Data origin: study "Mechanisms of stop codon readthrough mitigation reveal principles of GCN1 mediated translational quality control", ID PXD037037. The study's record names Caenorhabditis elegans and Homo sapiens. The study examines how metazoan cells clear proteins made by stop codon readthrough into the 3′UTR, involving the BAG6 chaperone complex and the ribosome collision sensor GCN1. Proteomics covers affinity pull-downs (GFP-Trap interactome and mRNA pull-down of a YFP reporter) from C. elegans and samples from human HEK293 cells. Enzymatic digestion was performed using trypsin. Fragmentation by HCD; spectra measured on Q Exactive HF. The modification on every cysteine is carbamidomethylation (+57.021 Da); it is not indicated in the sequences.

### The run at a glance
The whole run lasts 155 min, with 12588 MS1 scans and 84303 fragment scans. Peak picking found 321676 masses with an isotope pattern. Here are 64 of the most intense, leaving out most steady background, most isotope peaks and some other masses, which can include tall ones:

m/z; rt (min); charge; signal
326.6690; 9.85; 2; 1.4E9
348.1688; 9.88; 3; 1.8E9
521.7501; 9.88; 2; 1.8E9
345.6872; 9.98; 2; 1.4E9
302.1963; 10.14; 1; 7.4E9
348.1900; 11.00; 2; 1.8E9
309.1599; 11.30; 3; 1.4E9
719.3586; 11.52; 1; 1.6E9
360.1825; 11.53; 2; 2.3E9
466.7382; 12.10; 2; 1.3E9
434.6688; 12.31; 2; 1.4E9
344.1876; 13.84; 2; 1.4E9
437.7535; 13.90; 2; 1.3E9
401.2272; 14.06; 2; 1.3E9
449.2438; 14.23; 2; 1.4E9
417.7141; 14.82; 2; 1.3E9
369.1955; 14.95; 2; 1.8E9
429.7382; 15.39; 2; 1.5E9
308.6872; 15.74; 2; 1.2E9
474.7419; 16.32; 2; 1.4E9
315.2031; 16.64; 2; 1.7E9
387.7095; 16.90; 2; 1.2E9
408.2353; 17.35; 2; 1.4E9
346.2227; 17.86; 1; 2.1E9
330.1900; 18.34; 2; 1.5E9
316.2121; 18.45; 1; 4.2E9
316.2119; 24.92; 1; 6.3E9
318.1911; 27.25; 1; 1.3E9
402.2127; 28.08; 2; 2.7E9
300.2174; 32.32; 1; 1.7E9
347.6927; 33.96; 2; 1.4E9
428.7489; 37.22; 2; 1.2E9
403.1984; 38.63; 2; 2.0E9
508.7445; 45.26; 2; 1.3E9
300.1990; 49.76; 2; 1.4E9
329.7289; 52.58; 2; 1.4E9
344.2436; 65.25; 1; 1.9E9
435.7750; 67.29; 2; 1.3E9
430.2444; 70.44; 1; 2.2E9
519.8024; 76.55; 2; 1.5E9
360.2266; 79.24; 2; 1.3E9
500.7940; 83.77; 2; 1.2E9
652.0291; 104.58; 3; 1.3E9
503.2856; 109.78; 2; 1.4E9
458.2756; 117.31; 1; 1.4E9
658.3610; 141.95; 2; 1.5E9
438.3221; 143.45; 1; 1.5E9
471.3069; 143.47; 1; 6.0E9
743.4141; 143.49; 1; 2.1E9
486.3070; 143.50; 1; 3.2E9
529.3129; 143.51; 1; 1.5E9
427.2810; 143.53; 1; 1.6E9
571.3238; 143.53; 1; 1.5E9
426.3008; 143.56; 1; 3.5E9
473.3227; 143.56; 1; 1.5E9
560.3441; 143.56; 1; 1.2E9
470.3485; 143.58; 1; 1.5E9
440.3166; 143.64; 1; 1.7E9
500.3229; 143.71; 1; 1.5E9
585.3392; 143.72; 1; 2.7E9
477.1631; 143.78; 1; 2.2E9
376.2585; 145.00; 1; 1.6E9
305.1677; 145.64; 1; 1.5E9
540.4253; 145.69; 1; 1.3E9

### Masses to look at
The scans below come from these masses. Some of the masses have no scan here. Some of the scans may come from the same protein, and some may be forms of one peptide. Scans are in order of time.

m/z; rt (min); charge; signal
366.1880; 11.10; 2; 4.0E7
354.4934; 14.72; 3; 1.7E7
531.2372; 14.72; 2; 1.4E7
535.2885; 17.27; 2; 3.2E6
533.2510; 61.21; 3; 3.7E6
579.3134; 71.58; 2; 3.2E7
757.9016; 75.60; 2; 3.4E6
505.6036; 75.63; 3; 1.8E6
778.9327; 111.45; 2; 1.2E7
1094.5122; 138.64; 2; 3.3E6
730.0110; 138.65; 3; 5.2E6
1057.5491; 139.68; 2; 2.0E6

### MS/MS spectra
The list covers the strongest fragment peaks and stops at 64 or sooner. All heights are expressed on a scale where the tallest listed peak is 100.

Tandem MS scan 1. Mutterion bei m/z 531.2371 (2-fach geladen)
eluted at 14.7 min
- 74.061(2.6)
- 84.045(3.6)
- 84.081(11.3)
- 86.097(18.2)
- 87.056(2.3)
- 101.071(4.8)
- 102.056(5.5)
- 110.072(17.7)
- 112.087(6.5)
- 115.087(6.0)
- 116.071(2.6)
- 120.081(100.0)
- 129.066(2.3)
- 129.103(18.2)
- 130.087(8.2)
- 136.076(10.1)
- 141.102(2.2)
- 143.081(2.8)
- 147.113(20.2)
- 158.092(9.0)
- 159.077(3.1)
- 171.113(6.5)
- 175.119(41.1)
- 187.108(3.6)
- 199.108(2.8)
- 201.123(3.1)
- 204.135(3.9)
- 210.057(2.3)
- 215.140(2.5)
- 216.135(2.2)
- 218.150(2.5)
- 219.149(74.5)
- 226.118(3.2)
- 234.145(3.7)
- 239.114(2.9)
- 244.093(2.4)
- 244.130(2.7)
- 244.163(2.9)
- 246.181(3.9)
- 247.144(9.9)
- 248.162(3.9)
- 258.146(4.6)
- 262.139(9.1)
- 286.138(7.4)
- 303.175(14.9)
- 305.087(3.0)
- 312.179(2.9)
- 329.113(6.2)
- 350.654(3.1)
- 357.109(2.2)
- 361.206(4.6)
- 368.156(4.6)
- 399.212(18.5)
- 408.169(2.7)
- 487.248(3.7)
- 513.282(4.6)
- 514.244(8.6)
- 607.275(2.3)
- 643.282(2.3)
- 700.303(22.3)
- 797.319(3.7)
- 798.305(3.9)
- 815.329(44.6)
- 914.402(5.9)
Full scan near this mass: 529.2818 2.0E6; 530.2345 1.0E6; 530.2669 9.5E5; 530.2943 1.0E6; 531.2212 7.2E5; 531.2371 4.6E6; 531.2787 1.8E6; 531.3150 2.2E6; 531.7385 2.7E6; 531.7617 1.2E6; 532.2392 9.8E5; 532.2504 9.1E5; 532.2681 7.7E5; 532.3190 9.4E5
Interpreted peaks: 175.119 -> y1 +R; 312.179 -> y2 +H; 399.212 -> y3 +S; 514.244 -> y4 +D; 643.282 -> y5 +E; 700.303 -> y6 +G; 350.654 -> y6++; 815.329 -> y7 +D; 408.169 -> y7++; 914.402 -> y8 +V; 247.144 -> b2 +FV; 158.092 -> y1-NH3; 797.319 -> y7-H2O; 798.305 -> y7-NH3; 219.149 -> a2; 84.045 -> Imm-E-H2O; 102.056 -> Imm-E; 110.072 -> Imm-H; 112.087 -> Imm-R-NH3; 120.081 -> Imm-F
Proposed sequence: FVDGEDSHR
Posterior probability: 0.99
Source protein: Dihydroorotate dehydrogenase (quinone), mitochondrial (dhod-1, O01815)

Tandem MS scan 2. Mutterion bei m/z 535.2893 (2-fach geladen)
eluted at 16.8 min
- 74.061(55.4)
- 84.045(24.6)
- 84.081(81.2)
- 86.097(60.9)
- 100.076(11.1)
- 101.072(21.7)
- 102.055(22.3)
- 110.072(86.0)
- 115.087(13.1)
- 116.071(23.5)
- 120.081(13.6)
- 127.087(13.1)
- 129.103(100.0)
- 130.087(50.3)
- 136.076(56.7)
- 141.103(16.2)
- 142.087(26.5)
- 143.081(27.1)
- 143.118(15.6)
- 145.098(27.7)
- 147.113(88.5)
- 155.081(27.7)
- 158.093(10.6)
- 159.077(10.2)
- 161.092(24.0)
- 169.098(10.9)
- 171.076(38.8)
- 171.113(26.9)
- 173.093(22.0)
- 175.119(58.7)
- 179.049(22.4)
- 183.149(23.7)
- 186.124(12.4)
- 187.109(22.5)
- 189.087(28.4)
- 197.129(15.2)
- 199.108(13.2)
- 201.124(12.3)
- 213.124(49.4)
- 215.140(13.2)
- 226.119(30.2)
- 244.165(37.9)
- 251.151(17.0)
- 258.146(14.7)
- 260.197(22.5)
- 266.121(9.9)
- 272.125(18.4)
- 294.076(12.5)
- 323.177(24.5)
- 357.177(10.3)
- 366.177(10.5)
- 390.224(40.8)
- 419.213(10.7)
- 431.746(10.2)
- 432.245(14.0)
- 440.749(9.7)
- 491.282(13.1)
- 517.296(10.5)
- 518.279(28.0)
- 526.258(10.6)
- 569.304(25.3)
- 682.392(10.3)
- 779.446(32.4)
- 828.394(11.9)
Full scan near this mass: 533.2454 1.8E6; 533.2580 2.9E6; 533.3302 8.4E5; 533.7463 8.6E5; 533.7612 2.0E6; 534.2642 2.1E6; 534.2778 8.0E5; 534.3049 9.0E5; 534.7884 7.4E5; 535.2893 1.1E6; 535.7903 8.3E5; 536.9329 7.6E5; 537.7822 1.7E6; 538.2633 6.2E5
Interpreted peaks: 147.113 -> y1 +K; 244.165 -> y2 +P; 432.245 -> y4 +ST; 569.304 -> y5 +H; 682.392 -> y6 +I; 779.446 -> y7 +P; 390.224 -> y7++; 440.749 -> y8++ +T; 189.087 -> b2 +TS; 129.103 -> y1-H2O; 130.087 -> y1-NH3; 431.746 -> y8-H2O++; 171.076 -> b2-H2O; 272.125 -> b3-H2O; 74.061 -> a1; 161.092 -> a2; 84.081 -> Imm-K-NH3; 86.097 -> Imm-L/I; 110.072 -> Imm-H
Proposed sequence: TSTPIHSTPK via the M+1 peak
Posterior probability: 0.99
Source protein: Transcription factor dcp-66 (dcp-66, G5ED89)

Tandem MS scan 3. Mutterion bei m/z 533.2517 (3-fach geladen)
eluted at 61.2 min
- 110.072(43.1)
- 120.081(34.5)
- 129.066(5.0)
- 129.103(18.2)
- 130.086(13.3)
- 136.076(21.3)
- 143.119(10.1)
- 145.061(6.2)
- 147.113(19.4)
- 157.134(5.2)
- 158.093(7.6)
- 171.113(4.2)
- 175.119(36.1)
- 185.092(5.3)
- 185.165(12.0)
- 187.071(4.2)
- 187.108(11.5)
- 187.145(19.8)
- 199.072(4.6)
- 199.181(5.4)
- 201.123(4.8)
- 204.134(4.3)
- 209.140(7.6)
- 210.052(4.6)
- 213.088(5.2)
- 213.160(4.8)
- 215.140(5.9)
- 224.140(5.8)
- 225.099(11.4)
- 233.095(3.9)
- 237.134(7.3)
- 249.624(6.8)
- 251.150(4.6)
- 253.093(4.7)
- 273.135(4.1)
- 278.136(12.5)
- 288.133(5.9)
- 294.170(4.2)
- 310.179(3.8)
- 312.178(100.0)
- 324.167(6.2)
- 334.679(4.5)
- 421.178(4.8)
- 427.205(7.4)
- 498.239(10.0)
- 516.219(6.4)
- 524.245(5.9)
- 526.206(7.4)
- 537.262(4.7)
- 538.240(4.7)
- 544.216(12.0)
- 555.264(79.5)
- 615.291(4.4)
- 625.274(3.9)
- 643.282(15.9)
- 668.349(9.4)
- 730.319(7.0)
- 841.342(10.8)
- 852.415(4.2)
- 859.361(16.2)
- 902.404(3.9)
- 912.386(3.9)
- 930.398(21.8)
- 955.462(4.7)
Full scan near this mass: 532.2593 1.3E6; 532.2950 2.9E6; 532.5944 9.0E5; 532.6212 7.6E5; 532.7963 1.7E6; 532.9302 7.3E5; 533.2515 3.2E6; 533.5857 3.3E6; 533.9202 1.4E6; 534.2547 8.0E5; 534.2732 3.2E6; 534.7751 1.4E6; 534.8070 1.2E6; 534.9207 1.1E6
Interpreted peaks: 175.119 -> y1 +R; 312.178 -> y2 +H; 427.205 -> y3 +D; 498.239 -> y4 +A; 249.624 -> y4++; 555.264 -> y5 +G; 278.136 -> y5++; 668.349 -> y6 +I; 334.679 -> y6++; 955.462 -> y9 +SEA; 544.216 -> b5; 643.282 -> b6 +V; 730.319 -> b7 +S; 859.361 -> b8 +E; 930.398 -> b9 +A; 158.093 -> y1-NH3; 294.170 -> y2-H2O; 538.240 -> y5-NH3; 526.206 -> b5-H2O; 625.274 -> b6-H2O; 841.342 -> b8-H2O; 421.178 -> b8-H2O++; 912.386 -> b9-H2O; 145.061 -> a2; 516.219 -> a5; 615.291 -> a6; 902.404 -> a9; 129.066 -> internal GA; 143.119 -> internal IG-CO; 171.113 -> internal IG; 187.071 -> internal AD; 187.108 -> internal VS; 209.140 -> internal HV-CO; 225.099 -> internal SH; 237.134 -> internal HV; 253.093 -> internal DH; 324.167 -> internal SHV; 110.072 -> Imm-H; 120.081 -> Imm-F
Proposed sequence: DGFSHVSEAIGADHR
Posterior probability: 0.99
Source protein: Dihydroorotate dehydrogenase (quinone), mitochondrial (dhod-1, O01815)

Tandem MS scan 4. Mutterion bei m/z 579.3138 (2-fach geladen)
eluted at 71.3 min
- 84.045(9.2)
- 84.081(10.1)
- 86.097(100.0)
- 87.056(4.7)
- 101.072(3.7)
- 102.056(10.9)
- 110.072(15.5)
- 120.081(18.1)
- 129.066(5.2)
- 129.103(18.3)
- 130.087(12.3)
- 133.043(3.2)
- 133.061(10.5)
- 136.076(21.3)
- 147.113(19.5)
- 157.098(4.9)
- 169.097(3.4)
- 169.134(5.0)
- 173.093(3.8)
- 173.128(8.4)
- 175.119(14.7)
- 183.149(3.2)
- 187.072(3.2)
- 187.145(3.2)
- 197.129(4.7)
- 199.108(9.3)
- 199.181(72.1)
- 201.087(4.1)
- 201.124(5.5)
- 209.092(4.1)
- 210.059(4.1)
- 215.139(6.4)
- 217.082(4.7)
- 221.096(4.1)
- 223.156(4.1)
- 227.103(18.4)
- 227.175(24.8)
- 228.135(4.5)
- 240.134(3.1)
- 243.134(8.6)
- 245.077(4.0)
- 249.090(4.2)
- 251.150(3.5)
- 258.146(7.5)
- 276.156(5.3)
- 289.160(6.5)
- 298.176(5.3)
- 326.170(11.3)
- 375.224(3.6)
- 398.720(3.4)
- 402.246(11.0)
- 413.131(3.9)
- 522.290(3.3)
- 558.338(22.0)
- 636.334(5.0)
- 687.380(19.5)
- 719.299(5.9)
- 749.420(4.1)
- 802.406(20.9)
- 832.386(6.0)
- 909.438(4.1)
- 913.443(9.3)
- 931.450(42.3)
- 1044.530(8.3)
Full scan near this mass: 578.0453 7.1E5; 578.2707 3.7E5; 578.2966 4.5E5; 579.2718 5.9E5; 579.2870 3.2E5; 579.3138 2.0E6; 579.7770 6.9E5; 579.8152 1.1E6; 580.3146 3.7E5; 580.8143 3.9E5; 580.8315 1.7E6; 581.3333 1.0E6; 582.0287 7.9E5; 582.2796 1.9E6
Interpreted peaks: 175.119 -> y1 +R; 289.160 -> y2 +N; 402.246 -> y3 +I; 558.338 -> y5 +GV; 687.380 -> y6 +E; 802.406 -> y7 +D; 931.450 -> y8 +E; 1044.530 -> y9 +L; 227.175 -> b2 +LL; 913.443 -> y8-H2O; 199.181 -> a2; 129.103 -> internal GV-CO; 157.098 -> internal GV; 187.072 -> internal EG; 215.139 -> internal LE-CO; 217.082 -> internal ED-CO; 228.135 -> internal IN; 243.134 -> internal LE; 245.077 -> internal ED; 84.045 -> Imm-E-H2O; 86.097 -> Imm-L/I; 87.056 -> Imm-N; 102.056 -> Imm-E
Proposed sequence: LLEDEGVINR
Posterior probability: 0.99
Source protein: Dihydroorotate dehydrogenase (quinone), mitochondrial (dhod-1, O01815)

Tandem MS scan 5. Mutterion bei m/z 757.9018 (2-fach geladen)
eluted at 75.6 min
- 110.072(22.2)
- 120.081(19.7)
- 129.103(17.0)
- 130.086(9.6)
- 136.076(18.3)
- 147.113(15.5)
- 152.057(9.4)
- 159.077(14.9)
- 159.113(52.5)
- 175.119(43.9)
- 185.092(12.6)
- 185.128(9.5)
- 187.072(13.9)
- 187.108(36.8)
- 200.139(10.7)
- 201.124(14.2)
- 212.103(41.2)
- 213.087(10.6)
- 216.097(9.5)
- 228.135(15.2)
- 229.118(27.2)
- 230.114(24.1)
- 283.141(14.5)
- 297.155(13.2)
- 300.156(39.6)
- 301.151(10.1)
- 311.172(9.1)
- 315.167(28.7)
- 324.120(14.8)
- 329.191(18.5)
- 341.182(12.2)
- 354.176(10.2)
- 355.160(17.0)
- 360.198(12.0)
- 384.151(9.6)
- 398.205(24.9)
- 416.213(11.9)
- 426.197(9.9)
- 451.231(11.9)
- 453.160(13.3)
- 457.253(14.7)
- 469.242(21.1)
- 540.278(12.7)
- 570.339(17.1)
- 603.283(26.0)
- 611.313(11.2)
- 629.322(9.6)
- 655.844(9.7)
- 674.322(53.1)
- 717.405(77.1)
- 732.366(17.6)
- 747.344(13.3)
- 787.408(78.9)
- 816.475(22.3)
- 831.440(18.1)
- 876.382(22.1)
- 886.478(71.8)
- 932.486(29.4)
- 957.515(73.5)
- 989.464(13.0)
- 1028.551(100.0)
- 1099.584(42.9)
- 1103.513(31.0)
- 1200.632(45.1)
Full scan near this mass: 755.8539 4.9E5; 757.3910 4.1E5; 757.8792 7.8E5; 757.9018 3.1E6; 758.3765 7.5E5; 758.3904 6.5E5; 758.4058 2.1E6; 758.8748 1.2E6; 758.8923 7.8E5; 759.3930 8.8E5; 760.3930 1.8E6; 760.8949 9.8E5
Interpreted peaks: 175.119 -> y1 +R; 360.198 -> y3 +NA; 603.283 -> y5 +NE; 674.322 -> y6 +A; 787.408 -> y7 +I; 886.478 -> y8 +V; 957.515 -> y9 +A; 1028.551 -> y10 +A; 1099.584 -> y11 +A; 1200.632 -> y12 +T; 187.108 -> b2 +SV; 315.167 -> b3 +Q; 416.213 -> b4 +T; 629.322 -> b7 +AAA; 655.844 -> y13-H2O++; 297.155 -> b3-H2O; 398.205 -> b4-H2O; 469.242 -> b5-H2O; 540.278 -> b6-H2O; 611.313 -> b7-H2O; 159.113 -> a2; 185.128 -> internal IA; 200.139 -> internal VQ-CO; 212.103 -> internal QT-H2O; 228.135 -> internal VQ; 230.114 -> internal QT; 283.141 -> internal QTA-H2O; 301.151 -> internal QTA
Proposed sequence: SVQTAAAVIANENAR
Posterior probability: 0.99
Source protein: Probable serine--tRNA ligase, cytoplasmic (sars-1, Q18678)
Apparently also in the isolation window: LDAINLENNETNR [z=2] - 229.118 -> b2; 300.156 -> b3; 876.382 -> y7; 989.464 -> y8; 1103.513 -> y9

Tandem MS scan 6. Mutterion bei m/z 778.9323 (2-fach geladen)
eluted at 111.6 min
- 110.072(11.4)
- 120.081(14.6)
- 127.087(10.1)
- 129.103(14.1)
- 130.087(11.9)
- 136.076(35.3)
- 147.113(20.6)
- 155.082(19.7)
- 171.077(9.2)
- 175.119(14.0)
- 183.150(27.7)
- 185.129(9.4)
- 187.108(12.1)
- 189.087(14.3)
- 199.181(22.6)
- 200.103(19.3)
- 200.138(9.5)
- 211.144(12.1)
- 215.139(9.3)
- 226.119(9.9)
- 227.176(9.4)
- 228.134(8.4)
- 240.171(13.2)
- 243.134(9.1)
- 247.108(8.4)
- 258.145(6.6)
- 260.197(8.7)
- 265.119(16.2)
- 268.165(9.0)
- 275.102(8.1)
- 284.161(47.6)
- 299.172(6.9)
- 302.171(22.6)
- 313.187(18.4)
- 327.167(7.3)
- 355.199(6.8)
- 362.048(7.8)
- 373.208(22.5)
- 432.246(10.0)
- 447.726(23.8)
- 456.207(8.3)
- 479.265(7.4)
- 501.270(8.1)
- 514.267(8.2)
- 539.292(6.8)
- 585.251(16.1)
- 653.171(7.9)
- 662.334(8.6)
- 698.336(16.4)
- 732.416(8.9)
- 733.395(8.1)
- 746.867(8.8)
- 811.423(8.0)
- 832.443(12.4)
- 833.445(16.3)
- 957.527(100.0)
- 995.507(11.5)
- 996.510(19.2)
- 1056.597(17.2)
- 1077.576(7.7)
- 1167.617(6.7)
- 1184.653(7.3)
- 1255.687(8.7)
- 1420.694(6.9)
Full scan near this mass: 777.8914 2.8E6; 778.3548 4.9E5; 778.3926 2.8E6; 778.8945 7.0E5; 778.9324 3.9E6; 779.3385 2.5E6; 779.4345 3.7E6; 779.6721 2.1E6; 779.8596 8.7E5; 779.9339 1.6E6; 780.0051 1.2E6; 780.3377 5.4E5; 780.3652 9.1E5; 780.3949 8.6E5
Interpreted peaks: 147.113 -> y1 +K; 260.197 -> y2 +L; 732.416 -> y6; 957.527 -> y8 +PQ; 479.265 -> y8++; 1056.597 -> y9 +V; 1184.653 -> y10 +Q; 1255.687 -> y11 +A; 189.087 -> b2 +ST; 302.171 -> b3 +L; 373.208 -> b4 +A; 501.270 -> b5 +Q; 129.103 -> y1-H2O; 130.087 -> y1-NH3; 1167.617 -> y10-NH3; 171.077 -> b2-H2O; 284.161 -> b3-H2O; 355.199 -> b4-H2O; 299.172 -> internal AQV; 313.187 -> internal LAQ; 327.167 -> internal PQT; 456.207 -> internal PQTE; 585.251 -> internal PQTEE; 698.336 -> internal PQTEEL
Proposed sequence: STLAQVPQTEELLK
Posterior probability: 0.99
Source protein: Yeast SEC homolog (sec-24.2, Q23368)
Apparently also in the isolation window: EYGPIYGITEGVEK [z=2] - 432.246 -> y4; 662.334 -> y6; 832.443 -> y8; 995.507 -> y9

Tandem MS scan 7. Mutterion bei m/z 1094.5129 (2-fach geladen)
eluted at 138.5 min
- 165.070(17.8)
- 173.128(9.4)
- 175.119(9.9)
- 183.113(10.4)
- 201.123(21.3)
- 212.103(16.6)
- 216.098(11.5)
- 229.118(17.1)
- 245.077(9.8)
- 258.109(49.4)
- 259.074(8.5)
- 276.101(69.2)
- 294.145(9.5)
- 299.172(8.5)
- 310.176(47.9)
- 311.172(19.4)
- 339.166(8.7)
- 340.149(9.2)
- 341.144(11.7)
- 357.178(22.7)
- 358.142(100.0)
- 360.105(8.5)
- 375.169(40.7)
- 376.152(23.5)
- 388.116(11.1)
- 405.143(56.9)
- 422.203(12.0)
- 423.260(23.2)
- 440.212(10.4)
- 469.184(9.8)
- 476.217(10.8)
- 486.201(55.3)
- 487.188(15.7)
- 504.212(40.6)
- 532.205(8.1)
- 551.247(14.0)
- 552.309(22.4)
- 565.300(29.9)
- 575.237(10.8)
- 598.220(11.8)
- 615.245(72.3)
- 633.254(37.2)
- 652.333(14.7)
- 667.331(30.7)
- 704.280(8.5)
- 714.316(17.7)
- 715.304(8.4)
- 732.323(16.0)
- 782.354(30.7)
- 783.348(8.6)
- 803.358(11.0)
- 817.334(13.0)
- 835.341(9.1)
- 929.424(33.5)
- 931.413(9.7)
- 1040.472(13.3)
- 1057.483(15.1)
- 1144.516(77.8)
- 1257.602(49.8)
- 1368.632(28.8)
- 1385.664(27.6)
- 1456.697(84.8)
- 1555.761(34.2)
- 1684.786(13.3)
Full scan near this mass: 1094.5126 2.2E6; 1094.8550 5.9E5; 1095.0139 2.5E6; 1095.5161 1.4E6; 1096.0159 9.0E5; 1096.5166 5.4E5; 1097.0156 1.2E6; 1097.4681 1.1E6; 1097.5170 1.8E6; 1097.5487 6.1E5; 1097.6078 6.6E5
Interpreted peaks: 310.176 -> y2 +YK; 423.260 -> y3 +L; 552.309 -> y4 +E; 667.331 -> y5 +D; 782.354 -> y6 +D; 929.424 -> y7 +F; 1057.483 -> y8 +Q; 1144.516 -> y9 +S; 1257.602 -> y10 +L; 1385.664 -> y11 +Q; 1456.697 -> y12 +A; 1555.761 -> y13 +V; 1684.786 -> y14 +E; 229.118 -> b2 +EV; 376.152 -> b3 +M(ox); 504.212 -> b4 +Q; 633.254 -> b5 +E; 732.323 -> b6 +V; 803.358 -> b7 +A; 931.413 -> b8 +Q; 1368.632 -> y11-NH3; 358.142 -> b3-H2O; 440.212 -> b4-CH4SO; 486.201 -> b4-H2O; 487.188 -> b4-NH3; 615.245 -> b5-H2O; 714.316 -> b6-H2O; 715.304 -> b6-NH3; 201.123 -> a2; 476.217 -> a4; 216.098 -> internal SQ; 245.077 -> internal DE; 258.109 -> internal QE; 276.101 -> internal M(ox)Q; 299.172 -> internal VAQ; 339.166 -> internal QEV-H2O; 357.178 -> internal QEV; 360.105 -> internal DDE; 375.169 -> internal VM(ox)Q; 405.143 -> internal M(ox)QE
Proposed sequence: EVM(ox)QEVAQLSQFDDELYK
Posterior probability: 0.99
Source protein: Probable serine--tRNA ligase, cytoplasmic (sars-1, Q18678)

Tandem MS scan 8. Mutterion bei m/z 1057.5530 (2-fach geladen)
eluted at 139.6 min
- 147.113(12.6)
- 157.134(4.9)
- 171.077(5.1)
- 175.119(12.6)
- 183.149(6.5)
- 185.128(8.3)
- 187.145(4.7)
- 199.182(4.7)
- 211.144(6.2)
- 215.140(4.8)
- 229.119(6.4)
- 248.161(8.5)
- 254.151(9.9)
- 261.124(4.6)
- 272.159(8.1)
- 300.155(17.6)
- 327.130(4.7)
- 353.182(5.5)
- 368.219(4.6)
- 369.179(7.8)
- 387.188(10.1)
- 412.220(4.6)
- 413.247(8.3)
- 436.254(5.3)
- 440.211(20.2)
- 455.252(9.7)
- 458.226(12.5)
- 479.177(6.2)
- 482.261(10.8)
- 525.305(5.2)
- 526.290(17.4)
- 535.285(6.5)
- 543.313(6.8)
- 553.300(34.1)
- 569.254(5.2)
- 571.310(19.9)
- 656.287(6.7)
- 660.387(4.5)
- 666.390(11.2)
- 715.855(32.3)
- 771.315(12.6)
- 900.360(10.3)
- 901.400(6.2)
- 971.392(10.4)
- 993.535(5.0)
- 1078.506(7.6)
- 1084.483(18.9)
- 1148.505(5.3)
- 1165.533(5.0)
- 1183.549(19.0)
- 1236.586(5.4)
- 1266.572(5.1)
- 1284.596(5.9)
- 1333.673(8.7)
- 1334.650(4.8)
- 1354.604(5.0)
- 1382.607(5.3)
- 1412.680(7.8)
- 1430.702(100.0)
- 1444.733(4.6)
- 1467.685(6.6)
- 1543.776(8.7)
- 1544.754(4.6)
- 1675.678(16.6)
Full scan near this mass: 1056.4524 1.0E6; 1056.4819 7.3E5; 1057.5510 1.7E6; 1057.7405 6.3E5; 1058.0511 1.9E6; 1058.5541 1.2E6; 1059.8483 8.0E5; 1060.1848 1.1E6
Interpreted peaks: 147.113 -> y1 +K; 248.161 -> y2 +T; 660.387 -> y6; 1236.586 -> y12; 1430.702 -> y14 +PP; 715.855 -> y14++; 1543.776 -> y15 +L; 272.159 -> b3 +GTL; 387.188 -> b4 +D; 458.226 -> b5 +A; 571.310 -> b6 +L; 1412.680 -> y14-H2O; 254.151 -> b3-H2O; 369.179 -> b4-H2O; 440.211 -> b5-H2O; 553.300 -> b6-H2O; 666.390 -> b7-H2O; 543.313 -> a6; 157.134 -> internal AL-CO; 183.149 -> internal LP-CO; 185.128 -> internal AL; 187.145 -> internal TL-CO; 211.144 -> internal LP; 215.140 -> internal TL; 229.119 -> internal LD; 300.155 -> internal LDA; 353.182 -> internal PPSA; 569.254 -> internal PPSASE
Proposed sequence: GTLDALLPPSASESDEALVTK
Posterior probability: 0.99
Source protein: Methyltransferase domain-containing protein (metl-13, Q17539)

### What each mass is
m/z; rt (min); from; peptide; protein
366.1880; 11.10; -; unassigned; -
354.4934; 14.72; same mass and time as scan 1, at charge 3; FVDGEDSHR; dhod-1
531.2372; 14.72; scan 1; FVDGEDSHR; dhod-1
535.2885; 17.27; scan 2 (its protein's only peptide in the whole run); TSTPIHSTPK via the M+1 peak; dcp-66 (rests on one peptide)
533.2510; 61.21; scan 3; DGFSHVSEAIGADHR; dhod-1
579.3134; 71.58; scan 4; LLEDEGVINR; dhod-1
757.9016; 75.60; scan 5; SVQTAAAVIANENAR; sars-1
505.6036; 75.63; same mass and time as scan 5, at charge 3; SVQTAAAVIANENAR; sars-1
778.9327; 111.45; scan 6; STLAQVPQTEELLK; sec-24.2
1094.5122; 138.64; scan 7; EVM(ox)QEVAQLSQFDDELYK; sars-1
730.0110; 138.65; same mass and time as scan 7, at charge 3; EVM(ox)QEVAQLSQFDDELYK; sars-1
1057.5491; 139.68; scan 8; GTLDALLPPSASESDEALVTK; metl-13

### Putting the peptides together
- Scans 1, 3 and 4: 3 peptides of Dihydroorotate dehydrogenase (quinone), mitochondrial (dhod-1, O01815). These scans cover residues 58-66, 149-158 and 393-407 of its 411 residues.
- Scans 5 and 7: 2 peptides of Probable serine--tRNA ligase, cytoplasmic (sars-1, Q18678). These scans cover residues 115-129 and 232-249 of its 487 residues.